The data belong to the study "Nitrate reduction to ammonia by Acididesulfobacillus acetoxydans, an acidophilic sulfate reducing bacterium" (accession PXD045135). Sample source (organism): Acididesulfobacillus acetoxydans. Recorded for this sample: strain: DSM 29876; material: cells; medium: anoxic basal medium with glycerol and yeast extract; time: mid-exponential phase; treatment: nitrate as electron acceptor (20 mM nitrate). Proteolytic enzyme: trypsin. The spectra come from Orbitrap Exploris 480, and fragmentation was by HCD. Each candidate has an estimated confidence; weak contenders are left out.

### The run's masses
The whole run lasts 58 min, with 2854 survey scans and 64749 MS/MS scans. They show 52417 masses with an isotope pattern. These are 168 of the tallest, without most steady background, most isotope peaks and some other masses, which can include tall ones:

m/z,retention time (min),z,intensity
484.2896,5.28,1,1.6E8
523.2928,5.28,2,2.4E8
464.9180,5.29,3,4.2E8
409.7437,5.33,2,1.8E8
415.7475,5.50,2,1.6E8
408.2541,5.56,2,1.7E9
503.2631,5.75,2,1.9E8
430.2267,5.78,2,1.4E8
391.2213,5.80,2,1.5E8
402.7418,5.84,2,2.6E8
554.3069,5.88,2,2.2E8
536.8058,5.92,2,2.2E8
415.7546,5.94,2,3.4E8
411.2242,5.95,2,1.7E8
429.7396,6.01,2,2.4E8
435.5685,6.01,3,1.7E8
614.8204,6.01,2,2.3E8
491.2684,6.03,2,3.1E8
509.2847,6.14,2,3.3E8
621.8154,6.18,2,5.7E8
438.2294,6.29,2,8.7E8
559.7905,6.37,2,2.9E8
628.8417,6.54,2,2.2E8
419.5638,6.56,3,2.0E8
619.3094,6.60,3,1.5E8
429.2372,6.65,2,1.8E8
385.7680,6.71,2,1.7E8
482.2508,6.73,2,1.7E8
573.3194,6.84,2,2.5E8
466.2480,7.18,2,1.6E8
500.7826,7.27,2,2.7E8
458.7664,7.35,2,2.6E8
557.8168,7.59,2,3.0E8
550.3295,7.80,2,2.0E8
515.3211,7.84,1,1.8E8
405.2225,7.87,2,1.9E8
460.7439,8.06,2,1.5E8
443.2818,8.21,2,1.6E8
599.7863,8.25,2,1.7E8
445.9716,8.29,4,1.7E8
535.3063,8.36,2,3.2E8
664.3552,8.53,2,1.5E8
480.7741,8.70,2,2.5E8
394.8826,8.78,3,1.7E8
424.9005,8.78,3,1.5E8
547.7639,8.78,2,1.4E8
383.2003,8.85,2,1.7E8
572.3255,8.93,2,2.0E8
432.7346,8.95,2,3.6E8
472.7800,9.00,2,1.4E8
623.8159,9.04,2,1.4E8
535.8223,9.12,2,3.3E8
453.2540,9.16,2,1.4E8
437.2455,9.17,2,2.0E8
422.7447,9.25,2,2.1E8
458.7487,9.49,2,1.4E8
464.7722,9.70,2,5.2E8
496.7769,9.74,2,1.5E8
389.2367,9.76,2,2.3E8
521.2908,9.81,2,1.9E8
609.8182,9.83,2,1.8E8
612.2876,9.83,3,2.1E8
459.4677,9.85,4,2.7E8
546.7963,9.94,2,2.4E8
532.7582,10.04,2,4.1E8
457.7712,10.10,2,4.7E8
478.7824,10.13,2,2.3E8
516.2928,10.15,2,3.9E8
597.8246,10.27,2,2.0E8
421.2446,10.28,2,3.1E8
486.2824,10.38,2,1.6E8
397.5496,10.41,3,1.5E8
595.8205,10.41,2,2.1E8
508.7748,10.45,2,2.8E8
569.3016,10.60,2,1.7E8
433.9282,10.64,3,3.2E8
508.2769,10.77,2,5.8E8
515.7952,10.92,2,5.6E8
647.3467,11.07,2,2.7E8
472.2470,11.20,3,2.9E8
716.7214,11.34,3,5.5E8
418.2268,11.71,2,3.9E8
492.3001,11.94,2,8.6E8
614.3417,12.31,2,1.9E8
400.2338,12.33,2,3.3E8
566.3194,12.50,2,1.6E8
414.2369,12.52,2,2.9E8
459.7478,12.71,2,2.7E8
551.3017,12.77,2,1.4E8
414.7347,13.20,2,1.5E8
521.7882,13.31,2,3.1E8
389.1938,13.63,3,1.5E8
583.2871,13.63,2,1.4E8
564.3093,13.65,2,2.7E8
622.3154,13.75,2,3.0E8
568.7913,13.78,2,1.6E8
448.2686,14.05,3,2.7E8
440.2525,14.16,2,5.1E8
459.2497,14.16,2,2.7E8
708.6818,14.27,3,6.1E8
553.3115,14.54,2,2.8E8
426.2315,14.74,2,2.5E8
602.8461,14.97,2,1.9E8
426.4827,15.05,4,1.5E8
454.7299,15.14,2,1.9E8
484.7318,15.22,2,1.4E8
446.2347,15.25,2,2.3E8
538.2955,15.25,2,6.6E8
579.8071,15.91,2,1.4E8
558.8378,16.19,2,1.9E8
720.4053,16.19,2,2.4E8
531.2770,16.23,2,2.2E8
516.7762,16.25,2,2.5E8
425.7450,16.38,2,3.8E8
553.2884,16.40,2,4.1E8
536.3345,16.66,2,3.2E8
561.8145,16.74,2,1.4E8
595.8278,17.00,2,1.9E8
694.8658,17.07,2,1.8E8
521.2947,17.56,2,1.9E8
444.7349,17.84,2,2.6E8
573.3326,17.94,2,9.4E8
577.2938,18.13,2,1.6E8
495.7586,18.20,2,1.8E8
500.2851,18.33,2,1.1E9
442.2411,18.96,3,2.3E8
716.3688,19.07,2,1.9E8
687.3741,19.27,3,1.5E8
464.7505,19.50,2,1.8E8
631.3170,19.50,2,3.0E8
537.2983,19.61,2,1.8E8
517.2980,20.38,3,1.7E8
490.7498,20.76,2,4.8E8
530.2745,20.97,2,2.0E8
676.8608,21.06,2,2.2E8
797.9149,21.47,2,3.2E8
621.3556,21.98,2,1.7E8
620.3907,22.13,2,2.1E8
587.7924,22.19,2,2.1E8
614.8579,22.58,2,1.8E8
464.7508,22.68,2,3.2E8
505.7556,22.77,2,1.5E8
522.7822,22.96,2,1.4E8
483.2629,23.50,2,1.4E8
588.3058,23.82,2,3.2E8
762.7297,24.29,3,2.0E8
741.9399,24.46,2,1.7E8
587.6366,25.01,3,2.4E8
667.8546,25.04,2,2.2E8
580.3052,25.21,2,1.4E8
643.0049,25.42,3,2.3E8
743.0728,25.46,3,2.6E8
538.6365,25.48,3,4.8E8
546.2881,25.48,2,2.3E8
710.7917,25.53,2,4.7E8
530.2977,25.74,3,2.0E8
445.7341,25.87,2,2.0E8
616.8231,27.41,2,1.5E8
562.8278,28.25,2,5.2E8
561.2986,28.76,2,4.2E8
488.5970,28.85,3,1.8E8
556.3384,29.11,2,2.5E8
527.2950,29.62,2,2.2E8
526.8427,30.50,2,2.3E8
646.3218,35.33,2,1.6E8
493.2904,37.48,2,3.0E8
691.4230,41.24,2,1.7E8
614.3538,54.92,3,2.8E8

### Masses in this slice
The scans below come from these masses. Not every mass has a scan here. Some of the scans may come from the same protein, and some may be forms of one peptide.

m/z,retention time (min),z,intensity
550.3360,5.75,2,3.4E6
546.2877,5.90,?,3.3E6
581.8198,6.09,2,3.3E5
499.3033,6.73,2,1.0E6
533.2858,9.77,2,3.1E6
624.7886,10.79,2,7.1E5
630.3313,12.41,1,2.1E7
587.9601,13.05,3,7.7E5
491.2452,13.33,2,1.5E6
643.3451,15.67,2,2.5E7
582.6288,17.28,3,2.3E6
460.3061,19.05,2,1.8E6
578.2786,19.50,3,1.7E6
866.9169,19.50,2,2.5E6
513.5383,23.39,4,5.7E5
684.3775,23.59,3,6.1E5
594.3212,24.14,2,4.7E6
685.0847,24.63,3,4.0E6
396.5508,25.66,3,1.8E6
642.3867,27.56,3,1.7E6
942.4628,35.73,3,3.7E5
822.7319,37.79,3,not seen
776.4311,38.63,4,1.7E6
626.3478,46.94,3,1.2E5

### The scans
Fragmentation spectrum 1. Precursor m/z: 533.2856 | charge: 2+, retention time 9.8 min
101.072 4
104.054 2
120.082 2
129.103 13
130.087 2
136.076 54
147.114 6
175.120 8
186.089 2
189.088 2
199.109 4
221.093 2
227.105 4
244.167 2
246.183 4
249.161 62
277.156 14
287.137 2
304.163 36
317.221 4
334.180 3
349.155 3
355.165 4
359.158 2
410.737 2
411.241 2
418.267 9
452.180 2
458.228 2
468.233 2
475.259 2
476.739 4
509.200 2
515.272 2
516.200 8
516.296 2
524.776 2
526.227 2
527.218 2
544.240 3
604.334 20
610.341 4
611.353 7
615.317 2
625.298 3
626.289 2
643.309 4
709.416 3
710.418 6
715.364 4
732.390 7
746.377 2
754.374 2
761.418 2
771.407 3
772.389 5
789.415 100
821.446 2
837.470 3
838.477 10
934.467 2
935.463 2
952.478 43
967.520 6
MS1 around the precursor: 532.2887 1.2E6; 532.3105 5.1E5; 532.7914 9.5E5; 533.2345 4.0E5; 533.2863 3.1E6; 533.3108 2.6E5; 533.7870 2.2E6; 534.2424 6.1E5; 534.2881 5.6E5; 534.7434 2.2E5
Peaks accounted for: 147.114: y1; 246.183: y2; 317.221: y3; 418.267: y4; 604.334: y6; 732.390: y7; 789.415: y8; 952.478: y9; 476.739: y9^2; 277.156: b2; 334.180: b3; 129.103: y1-18; 130.087: y1-17; 715.364: y7-17; 771.407: y8-18; 772.389: y8-17; 934.467: y9-18; 468.233: y9-17^2; 249.161: a2; 524.776: parent-17^2; 186.089: int. GQ; 221.093: int. YG; 349.155: int. YGQ; 359.158: int. GETA; 101.072: imm Q; 136.076: imm Y; 935.463: y9-18 13C
Proposed peptide: IYGQGETAVK 99%
From: ABC transporter (DEACI_1085, A0A8S0WEX2)

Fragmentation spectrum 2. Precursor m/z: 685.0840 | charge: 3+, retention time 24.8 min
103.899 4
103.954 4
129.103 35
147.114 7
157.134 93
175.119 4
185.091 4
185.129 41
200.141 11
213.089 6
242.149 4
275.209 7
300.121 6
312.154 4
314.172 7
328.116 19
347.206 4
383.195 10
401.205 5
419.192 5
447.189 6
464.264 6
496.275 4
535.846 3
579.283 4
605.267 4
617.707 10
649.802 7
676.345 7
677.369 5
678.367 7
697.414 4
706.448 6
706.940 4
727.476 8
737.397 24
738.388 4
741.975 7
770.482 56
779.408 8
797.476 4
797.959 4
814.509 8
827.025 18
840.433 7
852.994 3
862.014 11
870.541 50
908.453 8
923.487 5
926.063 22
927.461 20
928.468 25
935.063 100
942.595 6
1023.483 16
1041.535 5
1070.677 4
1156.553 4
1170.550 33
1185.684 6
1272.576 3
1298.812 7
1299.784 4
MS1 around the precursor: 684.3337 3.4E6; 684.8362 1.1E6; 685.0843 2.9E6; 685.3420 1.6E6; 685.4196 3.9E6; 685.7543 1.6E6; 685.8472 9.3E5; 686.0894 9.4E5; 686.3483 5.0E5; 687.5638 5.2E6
Peaks accounted for: 147.114: y1; 275.209: y2; 727.476: y6; 814.509: y7; 1298.812: y11; 706.448: y12^2; 741.975: y13^2; 770.482: y14^2; 827.025: y15^2; 870.541: y16^2; 935.063: y17^2; 185.129: b2; 314.172: b3; 401.205: b4; 129.103: y1-18; 797.476: y7-17; 926.063: y17-18^2; 383.195: b4-18; 496.275: b5-18; 157.134: a2; 185.091: int. SP; 242.149: int. IGA
Proposed peptide: AIESIGAILDKKSPELLKK 99%
From: RsbT co-antagonist protein RsbRD, N-terminal domain (DEACI_0671, A0A8S0WED7)
Probably co-isolated: AKFDETVDAAFR, charge 2, m/z 685.34; its peaks: 175.119: y1; 200.141: b2; 464.264: y4; 779.408: y7; 908.453: y8; 1023.483: y9; 1170.550: y10

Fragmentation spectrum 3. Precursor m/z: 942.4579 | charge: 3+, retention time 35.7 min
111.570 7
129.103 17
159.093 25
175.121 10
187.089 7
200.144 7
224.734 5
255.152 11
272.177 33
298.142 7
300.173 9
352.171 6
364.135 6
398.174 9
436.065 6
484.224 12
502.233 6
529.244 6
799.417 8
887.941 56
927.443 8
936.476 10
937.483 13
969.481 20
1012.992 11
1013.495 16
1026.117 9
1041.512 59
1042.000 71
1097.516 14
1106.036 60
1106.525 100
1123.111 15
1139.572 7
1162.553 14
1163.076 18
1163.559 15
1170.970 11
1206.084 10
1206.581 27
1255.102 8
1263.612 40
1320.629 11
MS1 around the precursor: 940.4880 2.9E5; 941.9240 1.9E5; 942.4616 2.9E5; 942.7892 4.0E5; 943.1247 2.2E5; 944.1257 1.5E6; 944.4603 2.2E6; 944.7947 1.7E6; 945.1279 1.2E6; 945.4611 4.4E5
Peaks accounted for: 175.121: y1; 887.941: y16^2; 969.481: y17^2; 1012.992: y18^2; 1041.512: y19^2; 1106.036: y20^2; 1162.553: y21^2; 1206.084: y22^2; 1263.612: y23^2; 300.173: b2; 502.233: b4; 1097.516: y20-17^2; 1255.102: y23-17^2; 484.224: b4-18; 272.177: a2; 159.093: imm W; 1013.495: y18^2 13C; 1206.581: y22^2 13C
Proposed peptide: WLDSIEGSYPAGATEVLQDEEGRFR 90%
From: RsbT co-antagonist protein RsbRD, N-terminal domain (DEACI_0671, A0A8S0WED7)

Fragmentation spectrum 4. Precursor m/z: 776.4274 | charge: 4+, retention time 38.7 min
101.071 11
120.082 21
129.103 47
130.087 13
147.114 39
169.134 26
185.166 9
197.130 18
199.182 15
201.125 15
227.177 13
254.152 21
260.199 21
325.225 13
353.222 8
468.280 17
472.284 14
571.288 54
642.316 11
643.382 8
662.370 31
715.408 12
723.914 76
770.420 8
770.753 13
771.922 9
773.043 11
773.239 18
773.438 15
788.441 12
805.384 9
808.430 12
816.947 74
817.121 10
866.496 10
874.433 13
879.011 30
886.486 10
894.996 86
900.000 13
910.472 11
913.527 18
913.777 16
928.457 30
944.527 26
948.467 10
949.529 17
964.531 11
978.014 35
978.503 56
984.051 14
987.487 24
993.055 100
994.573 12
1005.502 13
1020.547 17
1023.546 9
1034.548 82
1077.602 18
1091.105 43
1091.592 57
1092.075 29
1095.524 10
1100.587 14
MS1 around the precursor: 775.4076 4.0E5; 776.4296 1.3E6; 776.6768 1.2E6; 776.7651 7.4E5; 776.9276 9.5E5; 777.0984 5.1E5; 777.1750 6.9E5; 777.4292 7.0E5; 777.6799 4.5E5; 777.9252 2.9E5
Peaks accounted for: 468.280: y3; 723.914: y13^2; 788.441: y14^2; 816.947: y15^2; 866.496: y16^2; 894.996: y17^2; 944.527: y18^2; 993.055: y19^2; 662.370: y19^3; 227.177: b2; 642.316: b6; 805.384: b7; 1005.502: b9; 715.408: y13-17^2; 808.430: y15-17^2; 886.486: y17-17^2; 984.051: y19-18^2; 987.487: b9-18; 1100.587: b10-18; 199.182: a2; 771.922: parent-18^4; 254.152: int. PVG; 353.222: int. PVGV; 101.071: imm Q
Proposed peptide: LIQDGDYISIPVGVGEPPALLTALSDHRR 90%
From: 4-hydroxybutyrate coenzyme A transferase (DEACI_1118, A0A8S0Y2A6)

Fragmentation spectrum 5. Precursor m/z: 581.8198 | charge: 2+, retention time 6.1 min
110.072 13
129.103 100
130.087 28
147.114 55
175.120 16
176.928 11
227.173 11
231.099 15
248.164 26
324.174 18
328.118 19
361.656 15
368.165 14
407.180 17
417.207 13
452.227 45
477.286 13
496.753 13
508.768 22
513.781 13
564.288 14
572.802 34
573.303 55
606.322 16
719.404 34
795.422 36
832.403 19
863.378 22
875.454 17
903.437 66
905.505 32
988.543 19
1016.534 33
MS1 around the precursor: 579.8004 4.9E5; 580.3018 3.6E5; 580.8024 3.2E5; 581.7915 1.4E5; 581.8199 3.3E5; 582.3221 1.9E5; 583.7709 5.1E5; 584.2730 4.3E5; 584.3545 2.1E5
Peaks accounted for: 147.114: y1; 832.403: b7; 903.437: b8; 452.227: b8^2; 1016.534: b9; 508.768: b9^2; 129.103: y1-18; 130.087: y1-17; 572.802: parent-18^2; 573.303: parent-17^2
Proposed peptide: KRMSAEEAIK 55% or something else 45%
From: 4-hydroxybutyrate coenzyme A transferase (DEACI_1118, A0A8S0Y2A6), if the peptide is right

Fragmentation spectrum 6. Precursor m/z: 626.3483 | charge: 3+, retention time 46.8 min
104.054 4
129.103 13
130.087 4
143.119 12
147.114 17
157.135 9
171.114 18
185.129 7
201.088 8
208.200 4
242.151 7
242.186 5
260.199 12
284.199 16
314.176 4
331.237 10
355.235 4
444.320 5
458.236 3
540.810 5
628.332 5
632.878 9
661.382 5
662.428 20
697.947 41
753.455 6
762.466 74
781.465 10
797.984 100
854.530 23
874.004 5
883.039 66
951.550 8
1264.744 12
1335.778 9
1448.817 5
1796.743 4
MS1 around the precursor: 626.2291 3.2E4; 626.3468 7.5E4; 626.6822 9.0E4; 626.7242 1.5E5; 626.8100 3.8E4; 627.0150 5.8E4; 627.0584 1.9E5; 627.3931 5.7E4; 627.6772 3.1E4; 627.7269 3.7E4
Peaks accounted for: 147.114: y1; 260.199: y2; 781.465: y7; 171.114: b2; 628.332: b6; 129.103: y1-18; 130.087: y1-17; 242.186: y2-18; 143.119: a2
Proposed peptide: AVQDLTPSNAVGFIFGLK 90%
From: RsbT co-antagonist protein RsbRD, N-terminal domain (DEACI_0671, A0A8S0WED7)
Probably co-isolated: LGLAEAAESLRPLLIALK, charge 3, m/z 626.72; its peaks: 284.199: b3; 331.237: y3; 355.235: b4; 444.320: y4

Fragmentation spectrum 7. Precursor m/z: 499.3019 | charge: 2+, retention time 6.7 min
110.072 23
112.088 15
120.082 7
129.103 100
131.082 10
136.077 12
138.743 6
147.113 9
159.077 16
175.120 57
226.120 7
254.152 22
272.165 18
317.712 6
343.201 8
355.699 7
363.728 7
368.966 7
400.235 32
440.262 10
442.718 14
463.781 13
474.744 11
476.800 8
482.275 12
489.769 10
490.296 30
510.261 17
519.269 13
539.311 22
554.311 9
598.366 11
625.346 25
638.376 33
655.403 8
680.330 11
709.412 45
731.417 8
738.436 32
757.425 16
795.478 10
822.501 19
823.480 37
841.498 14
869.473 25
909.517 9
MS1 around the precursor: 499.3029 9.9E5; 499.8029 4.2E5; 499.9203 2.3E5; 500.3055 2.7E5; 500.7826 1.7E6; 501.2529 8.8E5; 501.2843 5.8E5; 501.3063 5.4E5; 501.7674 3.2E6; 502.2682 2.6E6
Peaks accounted for: 175.120: y1; 400.235: y3; 655.403: y5; 363.728: y6^2; 463.781: y8^2; 159.077: b2; 272.165: b3; 343.201: b4; 598.366: b6; 823.480: b8; 539.311: y4-17; 638.376: y5-17; 709.412: y6-17; 822.501: y7-17; 909.517: y8-17; 254.152: b3-18; 131.082: a2; 490.296: parent-18^2; 226.120: int. PQ; 112.088: imm R-17
Proposed peptide: ASLAVRPQR 99%
From: Flagellar assembly protein FliH/Type III secretion system HrpE (DEACI_0268, A0A8S0XCZ6)

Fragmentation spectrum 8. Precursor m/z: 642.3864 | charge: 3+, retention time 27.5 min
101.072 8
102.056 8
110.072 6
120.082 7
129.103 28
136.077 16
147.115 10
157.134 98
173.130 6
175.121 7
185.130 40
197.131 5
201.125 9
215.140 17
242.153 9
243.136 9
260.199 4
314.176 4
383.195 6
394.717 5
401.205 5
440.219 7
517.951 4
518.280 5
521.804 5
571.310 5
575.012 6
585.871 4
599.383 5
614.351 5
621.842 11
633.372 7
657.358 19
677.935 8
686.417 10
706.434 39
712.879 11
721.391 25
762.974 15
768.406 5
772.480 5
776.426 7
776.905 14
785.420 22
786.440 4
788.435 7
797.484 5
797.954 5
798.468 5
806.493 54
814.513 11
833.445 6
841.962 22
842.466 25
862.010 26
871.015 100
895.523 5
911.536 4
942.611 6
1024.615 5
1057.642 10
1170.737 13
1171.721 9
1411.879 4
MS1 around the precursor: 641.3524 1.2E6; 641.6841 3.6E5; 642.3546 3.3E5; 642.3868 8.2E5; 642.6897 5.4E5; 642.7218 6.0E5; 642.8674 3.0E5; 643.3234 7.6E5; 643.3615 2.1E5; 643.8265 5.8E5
Compared with scan 2, this peptide measures about 128.09 Da lighter. Shared peaks include scan 2's b2, b3, b4 and y1. Shifted by that mass, divided by the ion's charge: that scan's y6 to 599.383 (y5 here), y7 to 686.417 (y6 here), y11 to 1170.737 (y10 here), y13^2 to 677.935 (y12^2 here), y14^2 to 706.434 (y13^2 here).
Peaks accounted for: 147.115: y1; 260.199: y2; 599.383: y5; 686.417: y6; 814.513: y7; 942.611: y8; 1057.642: y9; 1170.737: y10; 585.871: y10^2; 677.935: y12^2; 1411.879: y13; 706.434: y13^2; 762.974: y14^2; 806.493: y15^2; 871.015: y16^2; 185.130: b2; 314.176: b3; 401.205: b4; 571.310: b6; 129.103: y1-18; 797.484: y7-17; 862.010: y16-18^2; 383.195: b4-18; 157.134: a2; 173.130: int. SI-28; 201.125: int. SI; 215.140: int. IE-28; 242.153: int. IGA; 243.136: int. IE; 102.056: imm E
Proposed peptide: AIESIGAILDKKSPELLK 99%
From: RsbT co-antagonist protein RsbRD, N-terminal domain (DEACI_0671, A0A8S0WED7)

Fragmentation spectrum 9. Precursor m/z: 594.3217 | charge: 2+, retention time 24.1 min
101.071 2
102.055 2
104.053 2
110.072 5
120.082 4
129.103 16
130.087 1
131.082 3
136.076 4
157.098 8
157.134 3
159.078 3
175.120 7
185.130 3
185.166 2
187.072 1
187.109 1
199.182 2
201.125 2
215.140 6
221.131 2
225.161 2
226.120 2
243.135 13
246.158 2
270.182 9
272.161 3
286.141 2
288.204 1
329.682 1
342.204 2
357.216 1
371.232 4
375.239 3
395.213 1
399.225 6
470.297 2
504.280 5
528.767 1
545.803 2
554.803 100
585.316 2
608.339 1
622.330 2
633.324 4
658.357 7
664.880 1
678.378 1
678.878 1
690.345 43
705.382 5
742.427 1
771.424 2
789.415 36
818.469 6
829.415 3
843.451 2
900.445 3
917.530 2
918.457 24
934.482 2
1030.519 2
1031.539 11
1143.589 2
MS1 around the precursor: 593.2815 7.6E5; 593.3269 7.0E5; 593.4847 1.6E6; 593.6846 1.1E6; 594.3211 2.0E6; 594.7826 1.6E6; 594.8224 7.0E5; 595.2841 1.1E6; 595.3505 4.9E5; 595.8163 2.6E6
Peaks accounted for: 175.120: y1; 288.204: y2; 375.239: y3; 504.280: y4; 633.324: y5; 690.345: y6; 789.415: y7; 395.213: y7^2; 918.457: y8; 1031.539: y9; 157.098: b2; 270.182: b3; 399.225: b4; 129.103: a2; 585.316: parent-18^2; 187.072: int. GE; 201.125: int. SL; 215.140: int. LE-28; 243.135: int. LE; 286.141: int. EVG; 342.204: int. VLE; 102.055: imm E
Proposed peptide: GVLEVGEESLR 99%
From: Na+/Pi-cotransporter protein (DEACI_1305, A0A8S0WF42)
Probably co-isolated: SALVIGAETLSK, charge 2, m/z 594.85; its peaks: 159.078: b2; 272.161: b3; 371.232: b4; 705.382: y7; 818.469: y8; 917.530: y9

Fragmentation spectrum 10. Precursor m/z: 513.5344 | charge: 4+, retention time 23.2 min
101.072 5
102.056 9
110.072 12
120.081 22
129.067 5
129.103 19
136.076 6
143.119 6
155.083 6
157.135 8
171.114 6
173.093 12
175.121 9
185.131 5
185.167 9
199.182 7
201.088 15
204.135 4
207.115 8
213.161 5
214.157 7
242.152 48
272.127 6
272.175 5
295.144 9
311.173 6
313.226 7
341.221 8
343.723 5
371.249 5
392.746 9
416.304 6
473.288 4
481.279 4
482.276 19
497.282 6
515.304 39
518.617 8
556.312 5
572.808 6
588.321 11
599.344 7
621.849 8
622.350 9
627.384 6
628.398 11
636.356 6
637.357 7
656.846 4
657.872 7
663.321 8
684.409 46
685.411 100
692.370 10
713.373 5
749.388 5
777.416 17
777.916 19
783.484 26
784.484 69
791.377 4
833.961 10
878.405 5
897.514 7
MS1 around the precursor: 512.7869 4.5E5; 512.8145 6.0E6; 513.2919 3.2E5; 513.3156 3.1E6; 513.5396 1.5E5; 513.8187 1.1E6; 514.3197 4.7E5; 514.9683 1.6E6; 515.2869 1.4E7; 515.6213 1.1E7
Peaks accounted for: 416.304: y3; 482.276: y7^2; 588.321: y9^2; 656.846: y10^2; 692.370: y11^2; 777.416: y13^2; 518.617: y13^3; 833.961: y14^2; 556.312: y14^3; 201.088: b2; 272.127: b3; 129.103: y1-18; 173.093: a2; 102.056: imm E; 110.072: imm H; 120.081: imm F; 777.916: y13^2 13C
Proposed peptide: AEALIGIAHPDFREDLRK 99%
From: 4-hydroxybutyrate coenzyme A transferase (DEACI_1118, A0A8S0Y2A6)
Probably co-isolated: AGIVGLPNVGK, charge 2, m/z 512.81; its peaks: 129.067: b2; 204.135: y2; 242.152: b3; 341.221: b4; 684.409: y7; 783.484: y8

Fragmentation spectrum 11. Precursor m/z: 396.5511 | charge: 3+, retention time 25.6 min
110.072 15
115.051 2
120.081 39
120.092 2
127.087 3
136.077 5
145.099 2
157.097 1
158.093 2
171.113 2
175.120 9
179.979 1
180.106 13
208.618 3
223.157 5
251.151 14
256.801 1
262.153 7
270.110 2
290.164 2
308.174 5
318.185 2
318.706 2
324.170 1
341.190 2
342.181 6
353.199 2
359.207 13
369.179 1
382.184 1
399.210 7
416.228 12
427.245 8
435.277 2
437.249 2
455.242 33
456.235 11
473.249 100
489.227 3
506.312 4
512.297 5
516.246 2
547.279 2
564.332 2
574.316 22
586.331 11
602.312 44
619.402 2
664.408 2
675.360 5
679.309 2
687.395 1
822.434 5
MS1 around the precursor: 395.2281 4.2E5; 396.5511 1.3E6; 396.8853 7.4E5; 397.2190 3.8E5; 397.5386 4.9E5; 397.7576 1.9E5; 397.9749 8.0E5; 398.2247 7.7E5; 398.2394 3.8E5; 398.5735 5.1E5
Peaks accounted for: 175.120: y1; 262.153: y2; 359.207: y3; 180.106: y3^2; 416.228: y4; 208.618: y4^2; 473.249: y5; 586.331: y6; 251.151: b2; 308.174: b3; 455.242: b4; 602.312: b5; 158.093: y1-17; 342.181: y3-17; 290.164: b3-18; 223.157: a2; 427.245: a4; 574.316: a5; 115.051: int. GG; 171.113: int. LG; 318.185: int. LGF; 110.072: imm H; 120.081: imm F
Proposed peptide: HLGFFLGGPSR 99%
From: 4-hydroxybutyrate coenzyme A transferase (DEACI_1118, A0A8S0Y2A6)

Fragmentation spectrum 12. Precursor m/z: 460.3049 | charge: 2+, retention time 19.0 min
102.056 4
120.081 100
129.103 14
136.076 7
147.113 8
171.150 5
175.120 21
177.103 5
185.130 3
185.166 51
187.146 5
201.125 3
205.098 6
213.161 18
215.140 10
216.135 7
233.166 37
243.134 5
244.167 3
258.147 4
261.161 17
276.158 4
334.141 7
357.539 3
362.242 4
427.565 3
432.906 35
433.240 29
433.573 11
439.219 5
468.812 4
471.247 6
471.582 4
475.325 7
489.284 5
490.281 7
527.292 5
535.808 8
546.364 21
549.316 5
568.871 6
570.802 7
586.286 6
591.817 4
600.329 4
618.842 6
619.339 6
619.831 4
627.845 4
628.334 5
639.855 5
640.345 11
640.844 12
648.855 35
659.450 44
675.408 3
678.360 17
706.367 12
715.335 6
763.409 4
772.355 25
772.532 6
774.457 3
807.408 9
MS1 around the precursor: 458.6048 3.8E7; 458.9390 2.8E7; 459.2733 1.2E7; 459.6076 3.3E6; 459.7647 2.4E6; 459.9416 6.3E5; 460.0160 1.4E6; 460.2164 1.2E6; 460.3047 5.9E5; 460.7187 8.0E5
Peaks accounted for: 147.113: y1; 362.242: y3; 475.325: y4; 546.364: y5; 659.450: y6; 772.532: y7; 261.161: b2; 129.103: y1-18; 233.166: a2; 120.081: imm F
Proposed peptide: FLIALSKK 98%
From: Na+/Pi-cotransporter protein (DEACI_1305, A0A8S0WF42)
Probably co-isolated: FGEFYEK, charge 2, m/z 460.22; its peaks: 205.098: b2; 276.158: y2; 334.141: b3; 439.219: y3; 586.286: y4; 715.335: y5; 772.355: y6

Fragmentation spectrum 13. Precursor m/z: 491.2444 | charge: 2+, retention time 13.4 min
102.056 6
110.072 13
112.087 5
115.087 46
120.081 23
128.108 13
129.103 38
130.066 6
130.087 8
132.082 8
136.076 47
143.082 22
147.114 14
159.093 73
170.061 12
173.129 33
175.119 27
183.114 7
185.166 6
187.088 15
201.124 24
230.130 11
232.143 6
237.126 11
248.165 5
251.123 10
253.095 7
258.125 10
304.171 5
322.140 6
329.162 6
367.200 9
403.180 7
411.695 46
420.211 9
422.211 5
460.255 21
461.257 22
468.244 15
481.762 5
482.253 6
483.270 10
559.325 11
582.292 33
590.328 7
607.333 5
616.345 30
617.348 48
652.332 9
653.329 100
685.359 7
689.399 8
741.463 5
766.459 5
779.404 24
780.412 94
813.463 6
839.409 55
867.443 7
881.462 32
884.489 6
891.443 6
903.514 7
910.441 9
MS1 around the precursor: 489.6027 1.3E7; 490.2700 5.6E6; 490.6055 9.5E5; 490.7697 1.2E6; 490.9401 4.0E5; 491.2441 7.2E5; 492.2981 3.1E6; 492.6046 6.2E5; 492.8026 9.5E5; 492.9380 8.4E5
Peaks accounted for: 147.114: y1; 367.200: y3; 468.244: y4; 582.292: y5; 653.329: y6; 839.409: y7; 420.211: y7^2; 910.441: y8; 143.082: b2; 329.162: b3; 129.103: y1-18; 130.087: y1-17; 411.695: y7-17^2; 115.087: a2; 230.130: int. AW-28; 258.125: int. AW; 322.140: int. TGY; 136.076: imm Y; 159.093: imm W
Proposed peptide: AAWANTGYK 99%
From: Na+/Pi-cotransporter protein (DEACI_1305, A0A8S0WF42)
Probably co-isolated: VTYGVGVER, charge 2, m/z 490.27; its peaks: 175.119: y1; 201.124: b2; 460.255: y4; 559.325: y5; 616.345: y6; 779.404: y7

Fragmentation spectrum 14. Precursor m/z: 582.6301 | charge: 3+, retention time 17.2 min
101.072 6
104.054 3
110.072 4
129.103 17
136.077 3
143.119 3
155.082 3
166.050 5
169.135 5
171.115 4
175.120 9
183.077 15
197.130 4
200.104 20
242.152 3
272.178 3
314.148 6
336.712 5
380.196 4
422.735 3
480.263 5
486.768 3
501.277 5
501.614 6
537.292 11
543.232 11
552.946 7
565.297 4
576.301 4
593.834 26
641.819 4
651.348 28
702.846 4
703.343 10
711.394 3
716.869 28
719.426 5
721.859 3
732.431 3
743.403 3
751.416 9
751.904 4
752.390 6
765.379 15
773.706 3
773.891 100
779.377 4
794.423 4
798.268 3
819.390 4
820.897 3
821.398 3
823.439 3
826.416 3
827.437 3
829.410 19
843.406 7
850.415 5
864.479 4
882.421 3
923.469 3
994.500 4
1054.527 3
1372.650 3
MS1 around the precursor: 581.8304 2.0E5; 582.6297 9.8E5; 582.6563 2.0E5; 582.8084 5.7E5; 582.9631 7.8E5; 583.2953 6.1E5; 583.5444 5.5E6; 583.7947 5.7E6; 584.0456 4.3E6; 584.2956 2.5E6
Peaks accounted for: 175.120: y1; 336.712: y5^2; 422.735: y7^2; 486.768: y8^2; 537.292: y9^2; 593.834: y10^2; 651.348: y11^2; 716.869: y12^2; 773.891: y13^2; 200.104: b2; 314.148: b3; 827.437: y7-17; 765.379: y13-17^2; 829.410: y14-17^2; 183.077: b2-17; 101.072: imm Q; 104.054: imm M
Proposed peptide: AQNMDLTQGDREVLR 99%
From: Na+/Pi-cotransporter protein (DEACI_1305, A0A8S0WF42)

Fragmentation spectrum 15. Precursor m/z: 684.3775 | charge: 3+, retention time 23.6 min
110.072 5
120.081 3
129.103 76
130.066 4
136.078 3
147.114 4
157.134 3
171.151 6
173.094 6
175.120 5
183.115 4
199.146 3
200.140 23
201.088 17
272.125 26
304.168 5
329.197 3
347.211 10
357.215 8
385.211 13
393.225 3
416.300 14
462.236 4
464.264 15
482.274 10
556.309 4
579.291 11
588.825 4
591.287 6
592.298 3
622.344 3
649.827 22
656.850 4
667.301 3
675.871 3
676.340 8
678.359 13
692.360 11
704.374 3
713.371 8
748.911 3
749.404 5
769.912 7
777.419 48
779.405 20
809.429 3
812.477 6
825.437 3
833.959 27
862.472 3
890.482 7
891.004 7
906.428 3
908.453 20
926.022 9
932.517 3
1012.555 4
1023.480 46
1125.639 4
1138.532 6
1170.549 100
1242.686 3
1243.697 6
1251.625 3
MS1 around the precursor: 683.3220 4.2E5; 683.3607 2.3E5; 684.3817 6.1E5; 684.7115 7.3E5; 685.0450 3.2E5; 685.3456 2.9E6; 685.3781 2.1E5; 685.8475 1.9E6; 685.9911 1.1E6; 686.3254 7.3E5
The same neutral mass as scan 10, in a different charge state and at about the same time. Shared peaks include scan 10's b2, b3, y3, y7^2, y10^2, y11^2, y13^2 and y14^2.
Peaks accounted for: 147.114: y1; 416.300: y3; 482.274: y7^2; 656.850: y10^2; 692.360: y11^2; 748.911: y12^2; 777.419: y13^2; 833.959: y14^2; 926.022: y16^2; 201.088: b2; 272.125: b3; 385.211: b4; 129.103: y1-18; 200.140: y3-17^2; 825.437: y14-17^2; 173.094: a2; 357.215: a4; 110.072: imm H; 120.081: imm F
Proposed peptide: AEALIGIAHPDFREDLRK 99%
From: 4-hydroxybutyrate coenzyme A transferase (DEACI_1118, A0A8S0Y2A6)
Probably co-isolated: AKFDETVDAAFR, charge 2, m/z 685.34; its peaks: 175.120: y1; 347.211: b3; 393.225: y3; 462.236: b4; 464.264: y4; 579.291: y5; 678.359: y6; 779.405: y7; 906.428: b8; 908.453: y8; 1023.480: y9; 1170.549: y10

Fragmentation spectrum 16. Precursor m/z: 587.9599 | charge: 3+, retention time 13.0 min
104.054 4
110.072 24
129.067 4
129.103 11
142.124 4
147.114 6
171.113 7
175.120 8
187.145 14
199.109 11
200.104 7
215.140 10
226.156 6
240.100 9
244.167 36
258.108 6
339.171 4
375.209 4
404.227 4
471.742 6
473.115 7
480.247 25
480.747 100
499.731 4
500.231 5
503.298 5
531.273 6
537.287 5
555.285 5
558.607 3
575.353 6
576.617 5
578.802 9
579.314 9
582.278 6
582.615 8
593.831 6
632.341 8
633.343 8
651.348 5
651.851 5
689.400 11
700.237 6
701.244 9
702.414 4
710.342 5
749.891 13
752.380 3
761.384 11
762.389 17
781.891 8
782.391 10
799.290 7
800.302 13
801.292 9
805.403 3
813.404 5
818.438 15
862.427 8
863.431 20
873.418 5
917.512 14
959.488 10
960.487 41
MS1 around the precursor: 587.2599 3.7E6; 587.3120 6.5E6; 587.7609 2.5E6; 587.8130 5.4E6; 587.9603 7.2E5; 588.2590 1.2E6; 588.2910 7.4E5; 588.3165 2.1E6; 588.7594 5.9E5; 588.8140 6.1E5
Against scan 14, this peptide measures about 15.99 Da heavier. The peaks in common include that scan's b2, y1, y9^2, y10^2 and y11^2. Shifted by that mass, divided by the ion's charge: that scan's y13^2 to 781.891.
Peaks accounted for: 175.120: y1; 537.287: y9^2; 593.831: y10^2; 651.348: y11^2; 781.891: y13^2; 200.104: b2; 749.891: y13-64^2; 582.278: parent-17^3; 104.054: imm M; 582.615: parent-17^3 13C; 651.851: y11^2 13C; 782.391: y13^2 13C
Proposed peptide: AQNM[Oxidation]DLTQGDREVLR 90%
From: Na+/Pi-cotransporter protein (DEACI_1305, A0A8S0WF42)
Probably co-isolated: LTPTEEVTGAR, charge 2, m/z 587.31; its peaks: 215.140: b2; 404.227: y4; 503.298: y5; 632.341: y6; 761.384: y7; 862.427: y8; 959.488: y9

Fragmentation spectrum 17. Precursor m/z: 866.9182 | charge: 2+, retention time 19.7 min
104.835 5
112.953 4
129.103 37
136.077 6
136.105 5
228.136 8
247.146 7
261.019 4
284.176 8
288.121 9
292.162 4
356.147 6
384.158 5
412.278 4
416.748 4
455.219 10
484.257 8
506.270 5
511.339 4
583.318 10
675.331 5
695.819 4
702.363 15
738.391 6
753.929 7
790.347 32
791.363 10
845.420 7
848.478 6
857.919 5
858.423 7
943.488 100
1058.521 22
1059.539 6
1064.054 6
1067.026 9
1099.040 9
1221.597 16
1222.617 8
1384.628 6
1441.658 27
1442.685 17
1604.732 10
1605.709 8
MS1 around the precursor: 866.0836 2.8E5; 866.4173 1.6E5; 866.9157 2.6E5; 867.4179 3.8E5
Peaks accounted for: 943.488: y8; 1058.521: y9; 1221.597: y10; 1384.628: y11; 1441.658: y12; 1604.732: y13; 292.162: b2; 790.347: b6; 857.919: parent-18^2; 384.158: int. YGY; 136.077: imm Y; 858.423: parent-18^2 13C
Proposed peptide: KYGYYDPETVENVR 90%
From: 4-hydroxybutyrate coenzyme A transferase (DEACI_1118, A0A8S0Y2A6)

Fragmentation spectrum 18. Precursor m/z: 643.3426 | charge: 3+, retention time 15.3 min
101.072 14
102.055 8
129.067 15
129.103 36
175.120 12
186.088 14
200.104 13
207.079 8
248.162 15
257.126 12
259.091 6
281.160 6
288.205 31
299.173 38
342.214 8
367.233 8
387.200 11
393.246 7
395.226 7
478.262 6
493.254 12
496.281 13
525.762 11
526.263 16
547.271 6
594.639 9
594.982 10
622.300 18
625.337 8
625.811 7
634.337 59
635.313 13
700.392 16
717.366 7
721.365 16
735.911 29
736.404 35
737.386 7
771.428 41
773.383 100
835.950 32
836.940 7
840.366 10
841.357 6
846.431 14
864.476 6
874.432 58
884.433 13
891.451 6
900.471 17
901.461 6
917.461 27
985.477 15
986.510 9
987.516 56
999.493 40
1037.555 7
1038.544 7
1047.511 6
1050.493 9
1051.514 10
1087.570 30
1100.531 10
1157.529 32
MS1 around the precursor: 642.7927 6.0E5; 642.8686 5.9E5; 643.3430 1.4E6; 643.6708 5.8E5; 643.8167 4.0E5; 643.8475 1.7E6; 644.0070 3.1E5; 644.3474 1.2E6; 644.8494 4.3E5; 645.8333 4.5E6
Peaks accounted for: 175.120: y1; 874.432: y7; 700.392: y12^2; 735.911: y13^2; 771.428: y14^2; 835.950: y15^2; 900.471: y16^2; 129.067: b2; 493.254: y8-17^2; 101.072: a2; 102.055: imm E
Proposed peptide: GAEEAAALRGKEIEEQAR 90%
From: Flagellar assembly protein FliH/Type III secretion system HrpE (DEACI_0268, A0A8S0XCZ6)
Probably co-isolated: KGDTYVEFGGGR, charge 2, m/z 643.32; its peaks: 622.300: y6; 721.365: y7; 884.433: y8; 985.477: y9; 1157.529: y11

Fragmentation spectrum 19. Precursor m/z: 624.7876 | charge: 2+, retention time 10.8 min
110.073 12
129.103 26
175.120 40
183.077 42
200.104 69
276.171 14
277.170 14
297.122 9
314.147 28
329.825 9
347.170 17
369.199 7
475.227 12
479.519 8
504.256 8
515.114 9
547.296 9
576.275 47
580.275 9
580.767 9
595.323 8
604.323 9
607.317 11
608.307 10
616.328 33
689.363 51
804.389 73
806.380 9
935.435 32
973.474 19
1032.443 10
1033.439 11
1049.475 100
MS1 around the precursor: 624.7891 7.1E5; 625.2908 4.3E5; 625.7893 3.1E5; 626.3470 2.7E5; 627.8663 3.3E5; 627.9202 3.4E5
Compared with scan 14, the neutral mass is about 497.31 Da lighter. Recurring here: scan 14's b2, b3 and y1.
Peaks accounted for: 175.120: y1; 347.170: y3; 475.227: y4; 576.275: y5; 689.363: y6; 804.389: y7; 935.435: y8; 1049.475: y9; 200.104: b2; 314.147: b3; 1032.443: y9-17; 183.077: b2-17; 297.122: b3-17; 1033.439: y9-17 13C
Proposed peptide: AQNMDLTQGDR 99%
From: Na+/Pi-cotransporter protein (DEACI_1305, A0A8S0WF42)

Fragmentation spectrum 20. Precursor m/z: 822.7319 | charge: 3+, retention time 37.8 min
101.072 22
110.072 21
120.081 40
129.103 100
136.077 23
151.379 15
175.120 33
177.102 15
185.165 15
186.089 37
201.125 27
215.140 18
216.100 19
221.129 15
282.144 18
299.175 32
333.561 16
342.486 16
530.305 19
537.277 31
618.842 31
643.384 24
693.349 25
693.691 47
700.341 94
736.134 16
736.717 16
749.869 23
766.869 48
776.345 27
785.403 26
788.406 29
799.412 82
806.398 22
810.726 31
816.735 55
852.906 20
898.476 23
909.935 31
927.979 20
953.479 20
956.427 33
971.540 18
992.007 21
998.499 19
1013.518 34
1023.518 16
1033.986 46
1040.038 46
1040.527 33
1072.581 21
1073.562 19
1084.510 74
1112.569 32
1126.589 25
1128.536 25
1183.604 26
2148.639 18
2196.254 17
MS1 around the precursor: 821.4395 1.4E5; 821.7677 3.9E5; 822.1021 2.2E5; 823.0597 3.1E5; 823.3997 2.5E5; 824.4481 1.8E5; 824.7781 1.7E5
Peaks accounted for: nothing assigned
Proposed peptide: not identified

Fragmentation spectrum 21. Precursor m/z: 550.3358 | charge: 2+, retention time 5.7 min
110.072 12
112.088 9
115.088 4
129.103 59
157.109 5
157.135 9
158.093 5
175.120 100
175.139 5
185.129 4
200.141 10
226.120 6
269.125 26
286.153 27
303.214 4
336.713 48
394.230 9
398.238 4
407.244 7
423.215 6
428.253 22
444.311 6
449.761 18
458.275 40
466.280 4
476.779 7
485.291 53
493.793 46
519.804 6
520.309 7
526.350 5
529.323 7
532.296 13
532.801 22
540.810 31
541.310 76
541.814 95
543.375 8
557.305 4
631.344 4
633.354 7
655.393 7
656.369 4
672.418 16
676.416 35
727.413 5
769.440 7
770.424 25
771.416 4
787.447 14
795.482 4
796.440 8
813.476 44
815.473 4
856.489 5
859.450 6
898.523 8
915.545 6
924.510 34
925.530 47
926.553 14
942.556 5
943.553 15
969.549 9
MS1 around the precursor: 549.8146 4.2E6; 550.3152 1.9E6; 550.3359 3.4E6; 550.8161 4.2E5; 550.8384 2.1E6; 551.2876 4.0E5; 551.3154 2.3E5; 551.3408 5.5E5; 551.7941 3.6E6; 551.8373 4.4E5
Peaks accounted for: 175.120: y1; 444.311: y3; 543.375: y4; 672.418: y5; 336.713: y5^2; 787.447: y6; 394.230: y6^2; 915.545: y7; 458.275: y7^2; 493.793: y8^2; 185.129: b2; 428.253: b4; 656.369: b6; 769.440: b7; 157.109: y1-18; 158.093: y1-17; 526.350: y4-17; 655.393: y5-17; 770.424: y6-17; 898.523: y7-17; 449.761: y7-17^2; 969.549: y8-17; 157.135: a2; 200.141: int. AK; 112.088: imm R-17
Proposed peptide: IAKDEVIRR 99%
From: ABC transporter (DEACI_1085, A0A8S0WEX2)
Probably co-isolated: ERHPIYKR, charge 2, m/z 549.81; its peaks: 286.153: b2; 303.214: y2; 423.215: b3; 466.280: y3; 633.354: b5; 676.416: y5; 813.476: y6; 924.510: b7

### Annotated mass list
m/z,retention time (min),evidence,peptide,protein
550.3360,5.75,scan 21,IAKDEVIRR,ABC transporter (A0A8S0WEX2)
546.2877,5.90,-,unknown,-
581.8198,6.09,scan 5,KRMSAEEAIK (uncertain),"4-hydroxybutyrate coenzyme A transferase (A0A8S0Y2A6), if the peptide is right"
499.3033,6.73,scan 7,ASLAVRPQR,Flagellar assembly protein FliH/Type III secretion system HrpE (A0A8S0XCZ6)
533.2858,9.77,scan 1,IYGQGETAVK,ABC transporter (A0A8S0WEX2)
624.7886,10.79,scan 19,AQNMDLTQGDR,Na+/Pi-cotransporter protein (A0A8S0WF42)
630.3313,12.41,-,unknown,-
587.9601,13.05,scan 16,AQNM[Oxidation]DLTQGDREVLR,Na+/Pi-cotransporter protein (A0A8S0WF42)
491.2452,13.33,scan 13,AAWANTGYK,Na+/Pi-cotransporter protein (A0A8S0WF42)
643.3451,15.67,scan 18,GAEEAAALRGKEIEEQAR,Flagellar assembly protein FliH/Type III secretion system HrpE (A0A8S0XCZ6)
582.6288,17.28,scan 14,AQNMDLTQGDREVLR,Na+/Pi-cotransporter protein (A0A8S0WF42)
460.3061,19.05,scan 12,FLIALSKK,Na+/Pi-cotransporter protein (A0A8S0WF42)
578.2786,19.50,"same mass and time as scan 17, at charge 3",KYGYYDPETVENVR,4-hydroxybutyrate coenzyme A transferase (A0A8S0Y2A6)
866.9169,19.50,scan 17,KYGYYDPETVENVR,4-hydroxybutyrate coenzyme A transferase (A0A8S0Y2A6)
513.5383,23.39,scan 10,AEALIGIAHPDFREDLRK,4-hydroxybutyrate coenzyme A transferase (A0A8S0Y2A6)
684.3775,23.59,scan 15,AEALIGIAHPDFREDLRK,4-hydroxybutyrate coenzyme A transferase (A0A8S0Y2A6)
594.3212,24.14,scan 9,GVLEVGEESLR,Na+/Pi-cotransporter protein (A0A8S0WF42)
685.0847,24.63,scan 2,AIESIGAILDKKSPELLKK,"RsbT co-antagonist protein RsbRD, N-terminal domain (A0A8S0WED7)"
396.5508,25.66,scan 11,HLGFFLGGPSR,4-hydroxybutyrate coenzyme A transferase (A0A8S0Y2A6)
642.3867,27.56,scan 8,AIESIGAILDKKSPELLK,"RsbT co-antagonist protein RsbRD, N-terminal domain (A0A8S0WED7)"
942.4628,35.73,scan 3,WLDSIEGSYPAGATEVLQDEEGRFR,"RsbT co-antagonist protein RsbRD, N-terminal domain (A0A8S0WED7)"
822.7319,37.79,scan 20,unknown,-
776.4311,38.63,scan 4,LIQDGDYISIPVGVGEPPALLTALSDHRR,4-hydroxybutyrate coenzyme A transferase (A0A8S0Y2A6)
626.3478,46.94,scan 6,AVQDLTPSNAVGFIFGLK,"RsbT co-antagonist protein RsbRD, N-terminal domain (A0A8S0WED7)"

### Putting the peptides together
- Scans 1 and 21: 2 peptides of ABC transporter (DEACI_1085, A0A8S0WEX2). These scans cover residues 12-21 and 219-227 of its 227 residues.
- Scans 2, 3, 6 and 8: 4 peptides of RsbT co-antagonist protein RsbRD, N-terminal domain (DEACI_0671, A0A8S0WED7). These scans cover residues 2-45 and 84-101 of its 177 residues.
- Scans 4, 10, 11, 15 and 17: 4 peptides of 4-hydroxybutyrate coenzyme A transferase (DEACI_1118, A0A8S0Y2A6). These scans cover residues 21-49, 64-88 and 407-424 of its 432 residues. Scan 5 may belong here too.
- Scans 7 and 18: 2 peptides of Flagellar assembly protein FliH/Type III secretion system HrpE (DEACI_0268, A0A8S0XCZ6). These scans cover residues 90-107 and 177-185 of its 290 residues.
- Scans 9, 12, 13, 14, 16 and 19: 5 peptides of Na+/Pi-cotransporter protein (DEACI_1305, A0A8S0WF42). These scans cover residues 226-234, 345-355, 374-381 and 420-434 of its 529 residues.